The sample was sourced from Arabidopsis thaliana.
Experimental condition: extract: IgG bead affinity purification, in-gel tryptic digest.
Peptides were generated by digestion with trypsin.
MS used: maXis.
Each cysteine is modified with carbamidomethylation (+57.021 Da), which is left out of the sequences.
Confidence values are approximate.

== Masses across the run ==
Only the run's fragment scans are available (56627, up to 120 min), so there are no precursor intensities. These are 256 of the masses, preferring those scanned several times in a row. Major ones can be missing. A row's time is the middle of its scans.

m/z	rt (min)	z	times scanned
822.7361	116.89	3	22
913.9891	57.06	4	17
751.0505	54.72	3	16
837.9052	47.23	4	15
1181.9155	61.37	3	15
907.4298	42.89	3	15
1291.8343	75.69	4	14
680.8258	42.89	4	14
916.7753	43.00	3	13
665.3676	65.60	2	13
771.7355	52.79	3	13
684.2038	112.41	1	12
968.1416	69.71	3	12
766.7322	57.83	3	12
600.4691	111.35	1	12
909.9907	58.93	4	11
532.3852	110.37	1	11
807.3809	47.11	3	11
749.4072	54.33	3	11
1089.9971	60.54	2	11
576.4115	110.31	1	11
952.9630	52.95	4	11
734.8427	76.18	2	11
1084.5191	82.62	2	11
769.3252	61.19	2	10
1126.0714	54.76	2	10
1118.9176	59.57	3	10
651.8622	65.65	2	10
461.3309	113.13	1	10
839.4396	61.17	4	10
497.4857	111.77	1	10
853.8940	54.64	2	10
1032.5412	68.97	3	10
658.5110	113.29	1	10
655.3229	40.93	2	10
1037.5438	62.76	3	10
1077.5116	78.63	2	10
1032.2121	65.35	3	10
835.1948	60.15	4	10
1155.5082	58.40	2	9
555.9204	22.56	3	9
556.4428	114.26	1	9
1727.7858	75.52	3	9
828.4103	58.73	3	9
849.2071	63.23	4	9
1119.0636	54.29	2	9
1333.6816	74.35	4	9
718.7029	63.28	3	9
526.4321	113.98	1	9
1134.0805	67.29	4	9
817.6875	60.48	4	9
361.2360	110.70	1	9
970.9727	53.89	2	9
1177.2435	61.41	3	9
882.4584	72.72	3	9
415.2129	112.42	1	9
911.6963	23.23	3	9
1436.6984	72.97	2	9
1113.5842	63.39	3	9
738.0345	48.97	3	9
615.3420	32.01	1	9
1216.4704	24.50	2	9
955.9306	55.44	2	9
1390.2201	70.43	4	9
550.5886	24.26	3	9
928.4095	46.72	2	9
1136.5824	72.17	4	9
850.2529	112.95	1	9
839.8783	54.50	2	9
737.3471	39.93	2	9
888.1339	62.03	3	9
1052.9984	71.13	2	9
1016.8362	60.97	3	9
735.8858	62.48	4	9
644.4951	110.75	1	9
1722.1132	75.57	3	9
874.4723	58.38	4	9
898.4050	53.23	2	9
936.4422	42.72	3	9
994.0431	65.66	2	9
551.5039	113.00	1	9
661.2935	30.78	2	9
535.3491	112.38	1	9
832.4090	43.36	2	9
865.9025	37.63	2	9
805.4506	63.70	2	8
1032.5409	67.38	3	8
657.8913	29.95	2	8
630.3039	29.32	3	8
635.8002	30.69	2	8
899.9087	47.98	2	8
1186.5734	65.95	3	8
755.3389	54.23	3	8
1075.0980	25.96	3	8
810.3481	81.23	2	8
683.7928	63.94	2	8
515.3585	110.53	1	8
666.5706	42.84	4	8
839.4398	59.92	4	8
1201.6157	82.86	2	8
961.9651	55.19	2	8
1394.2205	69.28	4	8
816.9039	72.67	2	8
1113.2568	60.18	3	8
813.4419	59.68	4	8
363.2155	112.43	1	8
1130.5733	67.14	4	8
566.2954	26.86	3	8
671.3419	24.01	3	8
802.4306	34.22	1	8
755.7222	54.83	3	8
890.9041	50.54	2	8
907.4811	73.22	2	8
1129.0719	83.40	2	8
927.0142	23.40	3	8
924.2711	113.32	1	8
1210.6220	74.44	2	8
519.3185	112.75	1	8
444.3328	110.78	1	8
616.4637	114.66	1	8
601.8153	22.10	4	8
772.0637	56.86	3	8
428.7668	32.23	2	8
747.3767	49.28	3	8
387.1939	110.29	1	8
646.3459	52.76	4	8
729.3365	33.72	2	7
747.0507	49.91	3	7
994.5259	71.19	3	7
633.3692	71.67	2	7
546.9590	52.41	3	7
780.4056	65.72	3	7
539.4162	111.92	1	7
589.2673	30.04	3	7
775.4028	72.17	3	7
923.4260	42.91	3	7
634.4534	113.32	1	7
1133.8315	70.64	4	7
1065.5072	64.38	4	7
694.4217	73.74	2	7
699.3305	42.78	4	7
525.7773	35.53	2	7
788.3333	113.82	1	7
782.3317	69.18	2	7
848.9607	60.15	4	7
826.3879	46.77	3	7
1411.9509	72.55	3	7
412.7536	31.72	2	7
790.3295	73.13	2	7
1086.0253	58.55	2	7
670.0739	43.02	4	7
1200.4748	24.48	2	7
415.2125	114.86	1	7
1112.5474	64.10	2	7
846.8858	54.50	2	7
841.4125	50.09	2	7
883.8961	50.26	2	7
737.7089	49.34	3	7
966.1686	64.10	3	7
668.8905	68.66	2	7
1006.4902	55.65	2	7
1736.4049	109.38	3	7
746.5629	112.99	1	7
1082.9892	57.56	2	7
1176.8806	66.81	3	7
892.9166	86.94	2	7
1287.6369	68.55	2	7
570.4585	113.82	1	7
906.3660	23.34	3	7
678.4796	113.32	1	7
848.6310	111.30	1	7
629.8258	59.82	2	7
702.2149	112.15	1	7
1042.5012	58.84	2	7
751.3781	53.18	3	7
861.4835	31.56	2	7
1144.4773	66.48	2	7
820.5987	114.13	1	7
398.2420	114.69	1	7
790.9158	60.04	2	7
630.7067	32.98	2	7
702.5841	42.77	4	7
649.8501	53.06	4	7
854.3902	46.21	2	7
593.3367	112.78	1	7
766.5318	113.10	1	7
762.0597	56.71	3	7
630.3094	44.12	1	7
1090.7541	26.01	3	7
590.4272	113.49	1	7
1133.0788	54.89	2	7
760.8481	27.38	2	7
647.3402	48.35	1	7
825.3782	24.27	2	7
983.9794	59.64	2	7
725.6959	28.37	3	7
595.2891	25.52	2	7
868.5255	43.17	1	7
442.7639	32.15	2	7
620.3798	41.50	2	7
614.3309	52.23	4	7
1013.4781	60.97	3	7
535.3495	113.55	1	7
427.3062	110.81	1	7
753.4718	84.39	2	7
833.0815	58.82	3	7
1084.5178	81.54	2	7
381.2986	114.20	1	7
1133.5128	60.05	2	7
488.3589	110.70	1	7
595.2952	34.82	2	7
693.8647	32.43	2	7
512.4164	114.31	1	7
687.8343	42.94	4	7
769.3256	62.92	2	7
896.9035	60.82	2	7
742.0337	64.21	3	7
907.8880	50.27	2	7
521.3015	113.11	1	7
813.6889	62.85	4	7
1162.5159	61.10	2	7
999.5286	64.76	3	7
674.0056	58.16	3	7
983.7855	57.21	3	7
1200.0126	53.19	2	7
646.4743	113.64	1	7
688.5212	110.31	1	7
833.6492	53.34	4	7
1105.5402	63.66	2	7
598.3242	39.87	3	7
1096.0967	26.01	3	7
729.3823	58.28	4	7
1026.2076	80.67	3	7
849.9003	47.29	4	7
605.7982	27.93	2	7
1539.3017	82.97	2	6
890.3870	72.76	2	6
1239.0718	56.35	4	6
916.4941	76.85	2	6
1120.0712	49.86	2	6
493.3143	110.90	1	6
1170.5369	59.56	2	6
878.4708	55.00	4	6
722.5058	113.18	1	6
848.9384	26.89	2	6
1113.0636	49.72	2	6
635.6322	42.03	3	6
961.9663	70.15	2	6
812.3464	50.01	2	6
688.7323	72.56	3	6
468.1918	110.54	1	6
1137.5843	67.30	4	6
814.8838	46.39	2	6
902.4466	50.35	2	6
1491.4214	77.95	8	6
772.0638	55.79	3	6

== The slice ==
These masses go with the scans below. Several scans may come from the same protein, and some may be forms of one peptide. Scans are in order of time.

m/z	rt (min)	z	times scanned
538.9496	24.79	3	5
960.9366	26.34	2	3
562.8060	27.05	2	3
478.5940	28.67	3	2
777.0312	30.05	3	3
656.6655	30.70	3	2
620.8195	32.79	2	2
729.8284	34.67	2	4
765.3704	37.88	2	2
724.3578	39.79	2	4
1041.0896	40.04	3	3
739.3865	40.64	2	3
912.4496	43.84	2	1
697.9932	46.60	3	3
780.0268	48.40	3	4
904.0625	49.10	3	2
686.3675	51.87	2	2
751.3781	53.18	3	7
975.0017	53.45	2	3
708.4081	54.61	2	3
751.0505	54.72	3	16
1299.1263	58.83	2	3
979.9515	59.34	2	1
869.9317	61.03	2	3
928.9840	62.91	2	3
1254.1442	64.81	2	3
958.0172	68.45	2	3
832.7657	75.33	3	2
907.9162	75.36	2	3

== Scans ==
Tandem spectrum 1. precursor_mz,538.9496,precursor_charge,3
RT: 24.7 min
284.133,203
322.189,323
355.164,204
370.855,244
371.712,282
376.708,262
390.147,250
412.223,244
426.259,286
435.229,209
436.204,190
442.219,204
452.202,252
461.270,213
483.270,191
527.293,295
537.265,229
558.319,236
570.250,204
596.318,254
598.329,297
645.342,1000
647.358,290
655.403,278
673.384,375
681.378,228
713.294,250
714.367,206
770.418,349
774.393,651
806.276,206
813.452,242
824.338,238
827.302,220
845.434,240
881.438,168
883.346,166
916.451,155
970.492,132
Peak assignments: 322.189 is y2 +FR, 558.319 is y4 +VH, 645.342 is y5 +S, 774.393 is y6 +E, 845.434 is y7 +A, 916.451 is y8 +A, 527.293 is b5, 598.329 is b6 +A, 770.418 is b8 +TA, 970.492 is b10 +AE, 442.219 is y3-NH3, 681.378 is b7-H2O, 376.708 is b8-H2O 2+, 412.223 is b9-H2O 2+
Ranking:
#1 RPATTATAAESVHFR - 99%

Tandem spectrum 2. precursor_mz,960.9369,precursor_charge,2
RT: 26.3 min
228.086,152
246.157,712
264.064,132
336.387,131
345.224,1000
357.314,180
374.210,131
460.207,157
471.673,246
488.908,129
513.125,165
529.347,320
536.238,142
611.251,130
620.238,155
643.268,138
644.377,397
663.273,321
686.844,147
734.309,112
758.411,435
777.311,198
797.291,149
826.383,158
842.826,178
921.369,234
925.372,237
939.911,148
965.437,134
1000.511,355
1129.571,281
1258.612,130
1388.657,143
Peak assignments: 246.157 is y2 +AR, 345.224 is y3 +V, 529.347 is y5 +AL, 644.377 is y6 +D, 758.411 is y7 +N, 1000.511 is y9 +NQ, 1129.571 is y10 +E, 1258.612 is y11 +E, 663.273 is b6, 921.369 is b8 +EE
Ranking:
#1 TAM(+15.99)TNQEENQNDALVAR - 99%

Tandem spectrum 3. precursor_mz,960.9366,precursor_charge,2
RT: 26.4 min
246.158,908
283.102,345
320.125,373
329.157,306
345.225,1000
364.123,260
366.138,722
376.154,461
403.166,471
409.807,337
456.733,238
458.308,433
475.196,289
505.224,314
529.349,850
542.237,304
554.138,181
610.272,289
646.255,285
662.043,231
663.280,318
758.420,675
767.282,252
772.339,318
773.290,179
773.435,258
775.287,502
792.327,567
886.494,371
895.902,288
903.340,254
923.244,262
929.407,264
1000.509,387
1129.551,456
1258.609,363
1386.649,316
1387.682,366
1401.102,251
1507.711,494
The same precursor as scan 2 and at about the same time. The peaks in common include that scan's b6, y2, y3, y5, y7, y9, y10 and y11.
Peak assignments: 246.158 is y2 +AR, 345.225 is y3 +V, 458.308 is y4 +L, 529.349 is y5 +A, 758.420 is y7 +ND, 1000.509 is y9 +NQ, 1129.551 is y10 +E, 1258.609 is y11 +E, 1386.649 is y12 +Q, 320.125 is b3 +TAM(+15.99), 663.280 is b6 +TNQ, 792.327 is b7 +E, 403.166 is b4-H2O, 646.255 is b6-NH3, 775.287 is b7-NH3, 903.340 is b8-H2O
Ranking:
#1 TAM(+15.99)TNQEENQNDALVAR - 99%

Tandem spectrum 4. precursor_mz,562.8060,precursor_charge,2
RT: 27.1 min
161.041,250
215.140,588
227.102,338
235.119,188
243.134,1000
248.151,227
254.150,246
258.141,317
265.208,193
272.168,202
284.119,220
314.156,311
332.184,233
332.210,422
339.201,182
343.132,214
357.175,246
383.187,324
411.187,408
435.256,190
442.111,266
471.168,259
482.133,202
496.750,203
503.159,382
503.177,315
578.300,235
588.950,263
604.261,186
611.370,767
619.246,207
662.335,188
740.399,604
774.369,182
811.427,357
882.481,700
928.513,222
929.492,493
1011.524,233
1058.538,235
Peak assignments: 611.370 is y5, 740.399 is y6 +E, 811.427 is y7 +A, 882.481 is y8 +A, 1011.524 is y9 +E, 243.134 is b2 +LE, 215.140 is a2
Ranking:
#1 LEAAESVIHR - 98%

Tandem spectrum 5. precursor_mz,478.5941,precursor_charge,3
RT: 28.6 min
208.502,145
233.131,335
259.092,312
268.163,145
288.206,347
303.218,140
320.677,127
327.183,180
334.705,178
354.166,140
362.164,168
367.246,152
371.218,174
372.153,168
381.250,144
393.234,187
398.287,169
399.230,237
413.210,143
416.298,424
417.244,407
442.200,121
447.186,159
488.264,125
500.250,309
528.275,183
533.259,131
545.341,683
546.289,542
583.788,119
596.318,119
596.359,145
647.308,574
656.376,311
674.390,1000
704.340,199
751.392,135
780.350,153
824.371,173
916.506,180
Peak assignments: 303.218 is y2 +RK, 416.298 is y3 +L, 545.341 is y4 +E, 674.390 is y5 +E, 916.506 is y7 +EI, 647.308 is b5, 398.287 is y3-H2O, 656.376 is y5-H2O, 371.218 is b3-H2O, 500.250 is b4-H2O, 233.131 is a2, 259.092 is internal EE, 528.275 is internal EELR
Ranking:
#1 M(+15.99)LKEEIEELRK - 99%

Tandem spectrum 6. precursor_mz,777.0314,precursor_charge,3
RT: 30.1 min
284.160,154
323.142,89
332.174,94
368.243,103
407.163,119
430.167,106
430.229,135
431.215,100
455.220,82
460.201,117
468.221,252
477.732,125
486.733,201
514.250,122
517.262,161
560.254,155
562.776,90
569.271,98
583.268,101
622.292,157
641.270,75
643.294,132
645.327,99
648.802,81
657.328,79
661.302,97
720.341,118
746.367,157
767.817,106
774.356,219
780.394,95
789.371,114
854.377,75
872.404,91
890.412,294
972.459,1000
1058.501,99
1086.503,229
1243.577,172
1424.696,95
Peak assignments: 430.229 is y4, 517.262 is y5 +S, 645.327 is y6 +Q, 746.367 is y7 +T, 972.459 is y9 +PE, 486.733 is y9 2+, 1086.503 is y10 +N, 720.341 is y14 2+, 431.215 is b4, 560.254 is b5 +E, 661.302 is b6 +T, 789.371 is b7 +Q, 890.412 is b8 +T, 1058.501 is b10 +PA, 1243.577 is b12 +NA, 477.732 is y9-H2O 2+, 284.160 is b3-H2O, 643.294 is b6-H2O, 872.404 is b8-H2O, 460.201 is internal ETQT, 468.221 is internal PANAN
Ranking:
#1 STIEETQTPANANPETQSPDAK - 99%

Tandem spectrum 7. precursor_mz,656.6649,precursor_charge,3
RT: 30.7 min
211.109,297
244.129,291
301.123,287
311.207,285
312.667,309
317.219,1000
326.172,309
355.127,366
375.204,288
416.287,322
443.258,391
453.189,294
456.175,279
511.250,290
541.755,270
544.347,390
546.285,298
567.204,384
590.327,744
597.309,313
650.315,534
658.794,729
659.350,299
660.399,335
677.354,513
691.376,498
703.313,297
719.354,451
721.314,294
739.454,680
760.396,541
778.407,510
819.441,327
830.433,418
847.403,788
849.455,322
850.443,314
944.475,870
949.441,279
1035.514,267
Peak assignments: 317.219 is y3 +GIK, 416.287 is y4 +V, 544.347 is y5 +Q, 691.376 is y6 +M(+15.99), 819.441 is y7 +Q, 443.258 is b4, 590.327 is b5 +F, 677.354 is b6 +S, 778.407 is b7 +T, 849.455 is b8 +A, 1035.514 is b10 +AD, 659.350 is b6-H2O, 760.396 is b7-H2O, 244.129 is internal TAA, 375.204 is internal QVF
Ranking:
#1 KSQVFSTAADNQM(+15.99)QVGIK - 99%

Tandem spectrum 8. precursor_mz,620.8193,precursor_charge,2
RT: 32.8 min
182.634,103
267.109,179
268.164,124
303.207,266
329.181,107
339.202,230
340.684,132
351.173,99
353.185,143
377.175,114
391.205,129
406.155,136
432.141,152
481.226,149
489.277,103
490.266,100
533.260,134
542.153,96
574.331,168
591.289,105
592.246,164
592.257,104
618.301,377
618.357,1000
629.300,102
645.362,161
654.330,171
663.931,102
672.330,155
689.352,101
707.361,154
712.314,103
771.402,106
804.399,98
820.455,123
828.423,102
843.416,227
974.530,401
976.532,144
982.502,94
Peak assignments: 820.455 is y8, 974.530 is y10 +PG, 267.109 is b2 +EH
Ranking:
#1 EHPGIAFGEVGK - 90%

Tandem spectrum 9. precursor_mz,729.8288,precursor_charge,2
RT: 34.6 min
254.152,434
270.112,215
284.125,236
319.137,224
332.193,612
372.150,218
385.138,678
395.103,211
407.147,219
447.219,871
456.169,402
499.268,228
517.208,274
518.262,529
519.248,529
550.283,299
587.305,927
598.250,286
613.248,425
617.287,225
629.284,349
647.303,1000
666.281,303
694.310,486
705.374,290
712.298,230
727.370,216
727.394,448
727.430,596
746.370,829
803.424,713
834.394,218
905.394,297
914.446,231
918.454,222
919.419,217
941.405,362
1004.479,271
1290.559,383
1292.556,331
Peak assignments: -
Ranking: unknown

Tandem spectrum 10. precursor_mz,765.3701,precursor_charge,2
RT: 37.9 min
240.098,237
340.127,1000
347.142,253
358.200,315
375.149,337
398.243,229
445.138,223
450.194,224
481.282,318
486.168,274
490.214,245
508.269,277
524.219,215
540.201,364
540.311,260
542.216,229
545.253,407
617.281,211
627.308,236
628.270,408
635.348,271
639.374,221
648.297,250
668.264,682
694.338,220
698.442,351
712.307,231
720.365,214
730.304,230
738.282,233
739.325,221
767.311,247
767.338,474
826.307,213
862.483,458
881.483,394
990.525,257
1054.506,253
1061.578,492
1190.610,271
Peak assignments: 635.348 is y5, 862.483 is y7 +VQ, 990.525 is y8 +Q, 1061.578 is y9 +A, 1190.610 is y10 +E, 340.127 is b3 +DSH, 540.201 is b5 +EA, 668.264 is b6 +Q, 767.338 is b7 +V
Ranking:
#1 DSHEAQVQFALER - 99%

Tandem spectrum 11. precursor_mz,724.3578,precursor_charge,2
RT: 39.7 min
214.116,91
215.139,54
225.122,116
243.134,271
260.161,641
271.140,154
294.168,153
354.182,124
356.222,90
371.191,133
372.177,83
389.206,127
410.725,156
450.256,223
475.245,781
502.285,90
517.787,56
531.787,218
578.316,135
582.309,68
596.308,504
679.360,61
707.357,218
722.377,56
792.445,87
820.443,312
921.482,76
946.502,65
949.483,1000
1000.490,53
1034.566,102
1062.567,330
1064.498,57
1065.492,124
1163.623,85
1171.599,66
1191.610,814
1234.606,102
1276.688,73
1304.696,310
Peak assignments: 1064.498 is y9, 1234.606 is y11 +GI, 214.116 is b2 +NV, 271.140 is b3 +G, 1000.490 is y9-CH4SO
Ranking:
#1 NVGIEDNM(+15.99)DLIAK - 90%

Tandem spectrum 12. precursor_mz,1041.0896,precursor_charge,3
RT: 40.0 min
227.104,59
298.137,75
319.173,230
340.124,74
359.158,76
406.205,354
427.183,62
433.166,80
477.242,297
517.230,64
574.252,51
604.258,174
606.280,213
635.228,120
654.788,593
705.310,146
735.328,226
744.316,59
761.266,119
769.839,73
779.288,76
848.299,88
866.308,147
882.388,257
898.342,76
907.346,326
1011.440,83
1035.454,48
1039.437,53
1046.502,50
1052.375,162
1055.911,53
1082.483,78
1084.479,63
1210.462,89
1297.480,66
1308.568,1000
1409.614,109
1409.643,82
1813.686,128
Peak assignments: 319.173 is y3 +GSR, 406.205 is y4 +S, 477.242 is y5 +A, 606.280 is y6 +E, 735.328 is y7 +E, 882.388 is y8 +F, 1011.440 is y9 +E, 1082.483 is y10 +A, 1308.568 is y12 +PE, 654.788 is y12 2+, 1409.614 is y13 +T, 705.310 is y13 2+, 1035.454 is y20 2+, 433.166 is b6, 635.228 is b8 +SD, 779.288 is b10 +GS, 866.308 is b11 +S, 1052.375 is b13 +GE, 1210.462 is b15 +GT, 1297.480 is b16 +S, 1813.686 is b21, 359.158 is y7-H2O 2+, 761.266 is b10-H2O, 848.299 is b11-H2O, 227.104 is internal PE, 298.137 is internal PEA, 427.183 is internal PEAE, 574.252 is internal PEAEF
Ranking:
#1 GSGSSGSDGSSGEGTSGTEQTPEAEFEEASGSR - 99%

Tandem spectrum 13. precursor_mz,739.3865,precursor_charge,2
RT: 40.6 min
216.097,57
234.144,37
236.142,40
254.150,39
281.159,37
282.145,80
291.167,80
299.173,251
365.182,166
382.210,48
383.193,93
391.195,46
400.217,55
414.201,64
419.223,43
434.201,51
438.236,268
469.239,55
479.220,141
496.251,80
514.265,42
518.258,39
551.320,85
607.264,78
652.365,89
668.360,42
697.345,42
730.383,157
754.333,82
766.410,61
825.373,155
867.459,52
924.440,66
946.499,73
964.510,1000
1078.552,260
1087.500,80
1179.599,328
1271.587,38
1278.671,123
Peak assignments: 234.144 is y2 +SK, 291.167 is y3 +G, 438.236 is y4 +F, 551.320 is y5 +I, 652.365 is y6 +T, 766.410 is y7 +N, 867.459 is y8 +T, 964.510 is y9 +P, 1078.552 is y10 +N, 1179.599 is y11 +T, 1278.671 is y12 +V, 299.173 is b3 +QAV, 400.217 is b4 +T, 514.265 is b5 +N, 946.499 is y9-H2O, 281.159 is b3-H2O, 282.145 is b3-NH3, 382.210 is b4-H2O, 383.193 is b4-NH3, 496.251 is b5-H2O, 730.383 is prec-H2O 2+, 216.097 is internal TN, 414.201 is internal TNPT
Ranking:
#1 QAVTNPTNTIFGSK - 99%

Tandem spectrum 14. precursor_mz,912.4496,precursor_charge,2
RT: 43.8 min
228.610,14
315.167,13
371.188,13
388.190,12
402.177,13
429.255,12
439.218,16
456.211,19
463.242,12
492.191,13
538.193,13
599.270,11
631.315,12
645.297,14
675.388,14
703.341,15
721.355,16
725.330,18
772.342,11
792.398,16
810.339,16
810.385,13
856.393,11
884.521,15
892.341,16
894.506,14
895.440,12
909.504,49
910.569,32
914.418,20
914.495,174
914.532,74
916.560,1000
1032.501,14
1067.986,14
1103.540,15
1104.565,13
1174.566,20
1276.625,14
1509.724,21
Peak assignments: 675.388 is y6, 1032.501 is y9 +DNQ, 1103.540 is y10 +A, 1174.566 is y11 +A, 1509.724 is y14 +FST, 315.167 is b3 +SQV, 721.355 is b7, 792.398 is b8 +A, 703.341 is b7-H2O
Ranking:
#1 SQVFSTAADNQMQVGIK - 90%

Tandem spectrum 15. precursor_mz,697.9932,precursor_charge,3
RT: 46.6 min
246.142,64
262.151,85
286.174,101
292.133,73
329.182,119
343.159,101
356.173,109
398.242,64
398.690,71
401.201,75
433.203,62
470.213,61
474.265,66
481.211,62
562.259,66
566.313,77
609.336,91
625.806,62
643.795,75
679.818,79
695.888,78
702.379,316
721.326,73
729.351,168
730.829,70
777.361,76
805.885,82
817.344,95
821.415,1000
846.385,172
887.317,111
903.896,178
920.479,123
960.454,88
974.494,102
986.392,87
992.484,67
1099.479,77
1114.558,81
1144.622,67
Peak assignments: 609.336 is y5, 821.415 is y7 +PD, 920.479 is y8 +V, 1114.558 is y10 +GH, 679.818 is y12 2+ +ED, 729.351 is y13 2+ +V, 846.385 is y15 2+ +SM(+15.99), 903.896 is y16 2+ +D, 286.174 is b3 +TAL, 401.201 is b4 +D
Ranking:
#1 TALDSM(+15.99)VEDGHVPDSSLFR - 99%

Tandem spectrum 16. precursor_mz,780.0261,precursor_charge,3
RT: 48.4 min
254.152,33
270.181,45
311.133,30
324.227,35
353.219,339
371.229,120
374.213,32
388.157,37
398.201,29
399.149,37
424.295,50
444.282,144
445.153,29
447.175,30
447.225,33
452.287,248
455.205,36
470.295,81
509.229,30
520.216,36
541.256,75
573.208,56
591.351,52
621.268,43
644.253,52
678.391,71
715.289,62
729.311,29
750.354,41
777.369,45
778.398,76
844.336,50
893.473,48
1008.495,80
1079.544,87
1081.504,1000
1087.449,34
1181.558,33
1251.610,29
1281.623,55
Peak assignments: 444.282 is y4, 591.351 is y5 +F, 678.391 is y6 +S, 893.473 is y8 +SQ, 1008.495 is y9 +D, 1079.544 is y10 +A, 1251.610 is y12 +TA, 445.153 is b4, 573.208 is b5 +Q, 644.253 is b6 +A, 715.289 is b7 +A, 844.336 is b8 +E, 1087.449 is b11 +ATA
Ranking:
#1 ADEEQAAEATATAADSQSFPSLK - 99%

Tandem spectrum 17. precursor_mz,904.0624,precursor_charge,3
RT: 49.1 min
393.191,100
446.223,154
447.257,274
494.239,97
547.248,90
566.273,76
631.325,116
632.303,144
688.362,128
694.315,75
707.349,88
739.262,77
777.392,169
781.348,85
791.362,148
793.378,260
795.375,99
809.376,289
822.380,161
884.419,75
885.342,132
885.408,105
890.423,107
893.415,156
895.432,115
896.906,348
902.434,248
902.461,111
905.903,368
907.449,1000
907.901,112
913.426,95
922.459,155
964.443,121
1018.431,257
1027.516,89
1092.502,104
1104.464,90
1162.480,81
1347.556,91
Peak assignments: 393.191 is y3 +AM(+15.99)R, 494.239 is y4 +T, 822.380 is y7 +EQA, 893.415 is y8 +A, 964.443 is y9 +A, 547.248 is y10 2+ +E
Ranking:
#1 QGGDGNEEVSETITAEEAAEQATAM(+15.99)R - 60%

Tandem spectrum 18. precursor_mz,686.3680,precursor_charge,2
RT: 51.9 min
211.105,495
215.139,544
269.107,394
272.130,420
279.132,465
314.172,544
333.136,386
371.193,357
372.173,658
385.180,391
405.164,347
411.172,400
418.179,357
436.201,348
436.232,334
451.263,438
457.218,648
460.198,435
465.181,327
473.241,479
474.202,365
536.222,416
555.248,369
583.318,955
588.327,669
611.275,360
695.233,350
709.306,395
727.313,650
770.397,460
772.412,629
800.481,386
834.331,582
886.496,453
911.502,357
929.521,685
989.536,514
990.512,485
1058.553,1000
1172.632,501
Peak assignments: 451.263 is y3 +YLR, 588.327 is y4 +H, 800.481 is y6 +IV, 929.521 is y7 +E, 1058.553 is y8 +E, 314.172 is b3 +AEL, 911.502 is y7-H2O
Ranking:
#1 AELEEIVHYLR - 98%

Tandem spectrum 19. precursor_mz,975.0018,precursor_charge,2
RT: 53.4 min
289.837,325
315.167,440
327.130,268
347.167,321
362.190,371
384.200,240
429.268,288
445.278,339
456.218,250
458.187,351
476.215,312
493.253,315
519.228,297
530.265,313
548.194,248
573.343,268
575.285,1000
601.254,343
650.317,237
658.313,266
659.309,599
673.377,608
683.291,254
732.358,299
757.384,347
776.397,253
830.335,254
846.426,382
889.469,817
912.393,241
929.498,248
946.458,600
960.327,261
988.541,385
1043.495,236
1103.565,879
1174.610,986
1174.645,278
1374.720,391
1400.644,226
Peak assignments: 445.278 is y4, 573.343 is y5 +Q, 889.469 is y8 +SQT, 988.541 is y9 +V, 1103.565 is y10 +D, 1174.610 is y11 +A, 1374.720 is y13 +SL, 347.167 is b3 +QAF, 476.215 is b4 +E, 575.285 is b5 +V, 846.426 is b8 +SLA, 315.167 is y3-NH3, 757.384 is b7-H2O, 1043.495 is b10-NH3
Ranking:
#1 QAFEVSLADVSQTQLQGK - 99%

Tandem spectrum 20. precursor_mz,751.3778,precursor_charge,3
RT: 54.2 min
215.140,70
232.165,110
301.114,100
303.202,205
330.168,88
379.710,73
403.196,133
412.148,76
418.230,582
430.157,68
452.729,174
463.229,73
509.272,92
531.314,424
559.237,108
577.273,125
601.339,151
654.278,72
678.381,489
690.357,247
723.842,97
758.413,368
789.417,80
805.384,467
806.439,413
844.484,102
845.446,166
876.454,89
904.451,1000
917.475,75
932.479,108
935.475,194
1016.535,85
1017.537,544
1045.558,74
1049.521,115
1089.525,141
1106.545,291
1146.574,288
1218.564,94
Peak assignments: -
Ranking: no confident match

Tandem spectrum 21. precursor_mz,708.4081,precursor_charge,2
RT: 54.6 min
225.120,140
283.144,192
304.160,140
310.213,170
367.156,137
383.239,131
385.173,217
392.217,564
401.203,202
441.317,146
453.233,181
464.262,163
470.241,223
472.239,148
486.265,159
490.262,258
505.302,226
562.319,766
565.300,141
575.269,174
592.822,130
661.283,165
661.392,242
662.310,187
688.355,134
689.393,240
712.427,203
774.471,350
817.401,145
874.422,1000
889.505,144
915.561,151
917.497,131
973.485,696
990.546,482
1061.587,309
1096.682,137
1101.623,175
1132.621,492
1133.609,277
Peak assignments: 392.217 is y4, 505.302 is y5 +L, 562.319 is y6 +G, 661.392 is y7 +V, 774.471 is y8 +L, 889.505 is y9 +D, 990.546 is y10 +T, 1061.587 is y11 +A, 1132.621 is y12 +A, 401.203 is internal ATDL
Ranking:
#1 ALVAATDLVGLTSGK - 99%

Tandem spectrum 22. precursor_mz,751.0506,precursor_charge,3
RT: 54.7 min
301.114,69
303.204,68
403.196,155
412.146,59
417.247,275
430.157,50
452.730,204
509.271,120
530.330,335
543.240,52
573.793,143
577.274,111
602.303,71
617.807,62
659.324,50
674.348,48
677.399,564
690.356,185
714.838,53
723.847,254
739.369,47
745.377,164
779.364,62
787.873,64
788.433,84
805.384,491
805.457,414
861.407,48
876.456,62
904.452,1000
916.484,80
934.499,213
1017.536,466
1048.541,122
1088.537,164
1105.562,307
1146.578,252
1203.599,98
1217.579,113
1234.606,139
Peak assignments: 577.274 is y6, 934.499 is y9 +LPF, 1048.541 is y10 +N, 1203.599 is b11, 916.484 is y9-H2O, 745.377 is prec-NH3 3+
Ranking:
#1 IELSSTTQTEINLPFITADAS - 60%

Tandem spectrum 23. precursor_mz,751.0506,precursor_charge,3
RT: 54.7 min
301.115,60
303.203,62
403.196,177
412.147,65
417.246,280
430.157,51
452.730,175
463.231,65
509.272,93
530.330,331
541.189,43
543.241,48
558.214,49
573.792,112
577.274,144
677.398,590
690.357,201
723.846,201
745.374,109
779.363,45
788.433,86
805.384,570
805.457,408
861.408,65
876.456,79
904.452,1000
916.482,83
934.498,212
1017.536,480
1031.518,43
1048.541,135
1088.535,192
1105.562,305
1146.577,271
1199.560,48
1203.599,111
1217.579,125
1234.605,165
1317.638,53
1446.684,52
Peak assignments: 577.274 is y6, 934.498 is y9 +LPF, 1048.541 is y10 +N, 1203.599 is b11, 1317.638 is b12 +N, 916.482 is y9-H2O, 1031.518 is y10-NH3, 745.374 is prec-NH3 3+
Ranking:
#1 IELSSTTQTEINLPFITADAS - 50%

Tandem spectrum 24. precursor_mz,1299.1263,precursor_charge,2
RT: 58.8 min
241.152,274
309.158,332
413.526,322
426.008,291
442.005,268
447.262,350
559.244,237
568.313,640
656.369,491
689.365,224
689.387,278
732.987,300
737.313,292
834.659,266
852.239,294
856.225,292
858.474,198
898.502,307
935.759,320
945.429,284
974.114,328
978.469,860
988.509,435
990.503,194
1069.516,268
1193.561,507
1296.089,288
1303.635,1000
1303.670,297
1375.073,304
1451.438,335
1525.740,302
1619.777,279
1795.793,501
Peak assignments: 447.262 is y4, 689.387 is y6 +LE, 978.469 is y9 +SSD, 1193.561 is y12 +SGA, 1795.793 is y18, 988.509 is b9, 1303.635 is b12 +SEV, 1619.777 is b16
Ranking:
#1 VAEELIFGESEVTSGASSDLEQATK - 90%

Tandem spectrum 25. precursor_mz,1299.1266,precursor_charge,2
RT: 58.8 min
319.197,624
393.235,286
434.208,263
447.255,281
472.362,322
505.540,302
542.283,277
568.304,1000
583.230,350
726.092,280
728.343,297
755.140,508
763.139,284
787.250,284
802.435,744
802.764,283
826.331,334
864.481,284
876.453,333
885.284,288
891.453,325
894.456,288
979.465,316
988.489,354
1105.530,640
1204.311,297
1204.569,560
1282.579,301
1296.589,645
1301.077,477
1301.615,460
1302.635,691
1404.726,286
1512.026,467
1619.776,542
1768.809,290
Same precursor as scan 24 and at about the same time. Shared peaks include that scan's b9, b16 and y4.
Peak assignments: 319.197 is y3 +ATK, 447.255 is y4 +Q, 542.283 is b5, 802.435 is b7 +IF, 988.489 is b9 +GE, 1204.569 is b11 +SE, 1619.776 is b16
Ranking:
#1 VAEELIFGESEVTSGASSDLEQATK - 90%

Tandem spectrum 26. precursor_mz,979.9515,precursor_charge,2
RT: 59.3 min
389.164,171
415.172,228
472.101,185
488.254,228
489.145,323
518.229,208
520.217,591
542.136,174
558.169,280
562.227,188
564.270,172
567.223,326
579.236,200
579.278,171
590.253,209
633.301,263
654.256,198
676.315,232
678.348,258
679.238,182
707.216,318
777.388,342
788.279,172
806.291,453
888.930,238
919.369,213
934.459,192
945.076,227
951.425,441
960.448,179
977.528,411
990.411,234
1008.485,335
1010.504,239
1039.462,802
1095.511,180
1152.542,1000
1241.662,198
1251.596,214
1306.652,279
Peak assignments: 1008.485 is y8, 1095.511 is y9 +S, 567.223 is b6, 654.256 is b7 +S, 951.425 is b10 +PLS, 590.253 is b7-CH4SO
Ranking:
#1 FM(+15.99)GSGASPLSPDVM(+15.99)DFLR - 60%
Likely also present: DEDESMVLADDAEDLYK, charge 2, m/z 979.41; its peaks: 489.145 is b4, 707.216 is b6, 806.291 is b7, 919.369 is b8, 990.411 is b9, 1039.462 is y9, 1152.542 is y10

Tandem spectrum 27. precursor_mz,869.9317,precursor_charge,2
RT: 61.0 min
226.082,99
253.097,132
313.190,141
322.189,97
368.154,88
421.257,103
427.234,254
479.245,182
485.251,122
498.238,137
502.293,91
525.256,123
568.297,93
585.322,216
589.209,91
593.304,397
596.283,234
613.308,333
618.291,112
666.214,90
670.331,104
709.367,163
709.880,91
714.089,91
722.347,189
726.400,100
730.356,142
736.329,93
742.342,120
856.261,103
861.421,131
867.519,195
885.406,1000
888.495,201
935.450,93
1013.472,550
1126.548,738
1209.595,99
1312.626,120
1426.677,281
Peak assignments: 322.189 is y2 +FR, 421.257 is y3 +V, 593.304 is y5 +GD, 722.347 is y6 +E, 885.406 is y7 +Y, 1013.472 is y8 +Q, 1126.548 is y9 +I, 1312.626 is y10 +W, 1426.677 is y11 +N, 313.190 is b3 +AIQ, 427.234 is b4 +N, 613.308 is b5 +W, 726.400 is b6 +I, 498.238 is y8-H2O 2+, 596.283 is b5-NH3, 709.367 is b6-NH3, 861.421 is prec-NH3 2+
Ranking:
#1 AIQNWIQYEGDVFR - 99%

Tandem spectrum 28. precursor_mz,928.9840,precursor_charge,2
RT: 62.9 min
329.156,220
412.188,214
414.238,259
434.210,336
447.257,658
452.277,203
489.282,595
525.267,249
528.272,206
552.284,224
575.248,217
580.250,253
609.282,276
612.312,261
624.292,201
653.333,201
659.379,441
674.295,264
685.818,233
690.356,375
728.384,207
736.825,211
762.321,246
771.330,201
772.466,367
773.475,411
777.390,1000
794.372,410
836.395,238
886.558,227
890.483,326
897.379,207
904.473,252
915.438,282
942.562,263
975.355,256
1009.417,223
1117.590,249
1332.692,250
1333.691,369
Peak assignments: 489.282 is y4, 659.379 is y6 +GL, 772.466 is y7 +L, 942.562 is y9 +GI, 1332.692 is y12 +M(+15.99)NE, 412.188 is b3 +FTY, 525.267 is b4 +L, 897.379 is b7-H2O, 1333.691 is y12 isotope
Ranking:
#1 FTYLM(+15.99)NEGILGLSNLR - 90%

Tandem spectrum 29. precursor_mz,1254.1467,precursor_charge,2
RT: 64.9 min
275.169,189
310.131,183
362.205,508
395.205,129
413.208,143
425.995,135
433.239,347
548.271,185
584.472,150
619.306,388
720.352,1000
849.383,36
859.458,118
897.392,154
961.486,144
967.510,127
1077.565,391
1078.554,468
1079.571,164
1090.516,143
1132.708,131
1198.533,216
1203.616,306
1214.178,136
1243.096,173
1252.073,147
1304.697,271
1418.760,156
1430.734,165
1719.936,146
Peak assignments: 275.169 is y3 +GAK, 362.205 is y4 +S, 433.239 is y5 +A, 548.271 is y6 +D, 619.306 is y7 +A, 720.352 is y8 +T, 1077.565 is y11 +PFI, 1304.697 is y13 +NL, 961.486 is b9, 1090.516 is b10 +E, 1203.616 is b11 +I, 1430.734 is b13 +NL
Ranking:
#1 IELSSTTQTEINLPFITADASGAK - 90%

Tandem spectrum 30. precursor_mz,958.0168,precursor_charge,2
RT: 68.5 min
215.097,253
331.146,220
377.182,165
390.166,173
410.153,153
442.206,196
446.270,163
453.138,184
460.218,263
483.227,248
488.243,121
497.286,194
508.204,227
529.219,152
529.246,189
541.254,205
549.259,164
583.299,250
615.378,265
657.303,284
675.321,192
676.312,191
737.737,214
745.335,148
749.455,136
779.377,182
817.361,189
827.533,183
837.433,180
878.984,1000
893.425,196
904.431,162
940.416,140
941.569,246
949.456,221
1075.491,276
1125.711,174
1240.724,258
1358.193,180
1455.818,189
Peak assignments: 615.378 is y6, 827.533 is y8 +LV, 941.569 is y9 +N, 1125.711 is y11 +LA, 1240.724 is y12 +D, 1455.818 is y15 +SGA, 878.984 is y18 2+ +PGF, 460.218 is b5, 675.321 is b8 +SGA, 442.206 is b5-H2O, 529.246 is b6-H2O, 657.303 is b8-H2O
Ranking:
#1 GTPGFSGADLANLVNVAALK - 90%

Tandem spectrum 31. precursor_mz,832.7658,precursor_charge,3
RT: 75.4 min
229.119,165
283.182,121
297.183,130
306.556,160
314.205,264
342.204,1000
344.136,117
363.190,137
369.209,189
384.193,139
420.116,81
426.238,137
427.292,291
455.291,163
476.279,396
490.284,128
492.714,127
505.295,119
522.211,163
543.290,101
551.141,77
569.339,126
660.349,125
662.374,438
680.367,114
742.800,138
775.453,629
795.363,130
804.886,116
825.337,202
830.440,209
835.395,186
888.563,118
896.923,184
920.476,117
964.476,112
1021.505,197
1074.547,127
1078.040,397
Peak assignments: 363.190 is y3 +SEK, 476.279 is y4 +L, 662.374 is y6 +SV, 775.453 is y7 +L, 964.476 is y18 2+, 1021.505 is y19 2+ +N, 1078.040 is y20 2+ +L, 229.119 is b2 +ID, 342.204 is b3 +L, 455.291 is b4 +L, 569.339 is b5 +N, 804.886 is b15 2+, 680.367 is b6-NH3, 314.205 is a3, 427.292 is a4
Ranking:
#1 IDLLNQN(+0.98)GHTADLDSLLSVLSEK - 80%

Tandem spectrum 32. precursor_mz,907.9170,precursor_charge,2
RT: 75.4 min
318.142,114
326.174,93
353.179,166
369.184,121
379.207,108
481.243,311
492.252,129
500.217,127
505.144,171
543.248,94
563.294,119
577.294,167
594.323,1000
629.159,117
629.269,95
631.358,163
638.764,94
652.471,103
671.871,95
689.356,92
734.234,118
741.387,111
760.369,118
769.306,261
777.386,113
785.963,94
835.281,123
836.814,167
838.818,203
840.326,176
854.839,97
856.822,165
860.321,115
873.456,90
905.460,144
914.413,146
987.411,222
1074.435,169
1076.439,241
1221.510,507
Peak assignments: 769.306 is y7, 840.326 is y8 +A, 987.411 is y9 +F, 1074.435 is y10 +S, 1221.510 is y11 +F, 353.179 is b3 +(-17.03)-QIQ, 481.243 is b4 +Q, 594.323 is b5 +L, 741.387 is b6 +F, 577.294 is b5-NH3
Ranking:
#1 (-17.03)-QIQQLFSFADEM(+15.99)SGSK - 90%

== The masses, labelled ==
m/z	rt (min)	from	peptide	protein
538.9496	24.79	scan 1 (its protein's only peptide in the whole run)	RPATTATAAESVHFR	hypothetical protein (A0A178WDD2) (rests on one peptide)
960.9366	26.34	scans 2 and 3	TAM(+15.99)TNQEENQNDALVAR	EXO70F1
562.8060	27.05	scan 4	LEAAESVIHR	EXO70F1
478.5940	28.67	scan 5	M(+15.99)LKEEIEELRK	EIF4B2 (or a close relative)
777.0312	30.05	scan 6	STIEETQTPANANPETQSPDAK	At2g37230
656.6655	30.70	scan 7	KSQVFSTAADNQM(+15.99)QVGIK	HSP70-9
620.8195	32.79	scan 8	EHPGIAFGEVGK	SSRP1
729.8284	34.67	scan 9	not assigned	-
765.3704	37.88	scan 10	DSHEAQVQFALER	At1g26850
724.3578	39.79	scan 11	NVGIEDNM(+15.99)DLIAK	At2g37230
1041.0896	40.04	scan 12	GSGSSGSDGSSGEGTSGTEQTPEAEFEEASGSR	HSP70-9
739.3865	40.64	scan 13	QAVTNPTNTIFGSK	HSP70-9
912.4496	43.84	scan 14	SQVFSTAADNQMQVGIK	HSP70-9
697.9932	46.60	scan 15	TALDSM(+15.99)VEDGHVPDSSLFR	At2g37230
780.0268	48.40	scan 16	ADEEQAAEATATAADSQSFPSLK	EIF4B2
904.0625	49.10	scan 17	QGGDGNEEVSETITAEEAAEQATAM(+15.99)R (uncertain)	CLMP1, if the peptide is right
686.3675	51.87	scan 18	AELEEIVHYLR	FTSH4
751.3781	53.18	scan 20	not assigned	-
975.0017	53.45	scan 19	QAFEVSLADVSQTQLQGK	SSRP1
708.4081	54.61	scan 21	ALVAATDLVGLTSGK	ABC1
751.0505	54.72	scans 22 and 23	IELSSTTQTEINLPFITADAS (uncertain)	HSP70-9, if the peptide is right
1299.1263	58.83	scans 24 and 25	VAEELIFGESEVTSGASSDLEQATK	FTSH4
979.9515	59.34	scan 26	FM(+15.99)GSGASPLSPDVM(+15.99)DFLR (uncertain)	LACS7, if the peptide is right
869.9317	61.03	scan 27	AIQNWIQYEGDVFR	At1g26850
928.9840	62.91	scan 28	FTYLM(+15.99)NEGILGLSNLR	RH50
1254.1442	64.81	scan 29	IELSSTTQTEINLPFITADASGAK	HSP70-9
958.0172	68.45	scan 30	GTPGFSGADLANLVNVAALK	FTSH4
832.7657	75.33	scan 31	IDLLNQN(+0.98)GHTADLDSLLSVLSEK (uncertain)	At2g37230, if the peptide is right
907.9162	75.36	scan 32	(-17.03)-QIQQLFSFADEM(+15.99)SGSK	DUF7798 domain-containing protein (A0A178VMJ6)

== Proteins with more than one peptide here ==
- Scans 2, 3 and 4: 2 peptides of Exocyst subunit Exo70 family protein (EXO70F1, F4K8Y6). These scans cover residues 63-89 of its 683 residues.
- Scans 5 and 16: 2 peptides of Eukaryotic translation initiation factor 4B2 (EIF4B2, Q9SAD7). These scans cover residues 18-40 and 405-415 of its 549 residues. 1 of the peptides could also come from a close relative.
- Scans 6, 11 and 15: 3 peptides of Large ribosomal subunit protein mL102 (rPPR5) (At2g37230, Q9ZUU3). These scans cover residues 36-57, 564-582 and 608-620 of its 757 residues. Scan 31 may belong here too.
- Scans 7, 12, 13, 14 and 29: 5 peptides of Heat shock 70 kDa protein 9, mitochondrial (HSP70-9, Q8GUM2). These scans cover residues 107-120, 315-338, 466-483 and 649-681 of its 682 residues. Scans 22 and 23 may belong here too.
- Scans 8 and 19: 2 peptides of FACT complex subunit SSRP1 (SSRP1, Q05153). These scans cover residues 127-144 and 583-594 of its 646 residues.
- Scans 10 and 27: 2 peptides of Probable methyltransferase PMT2 (At1g26850, B9DFI7). These scans cover residues 165-178 and 239-251 of its 616 residues.
- Scans 18, 24, 25 and 30: 3 peptides of ATP-dependent zinc metalloprotease FTSH 4, mitochondrial (FTSH4, O80983). These scans cover residues 237-247, 424-443 and 546-570 of its 717 residues.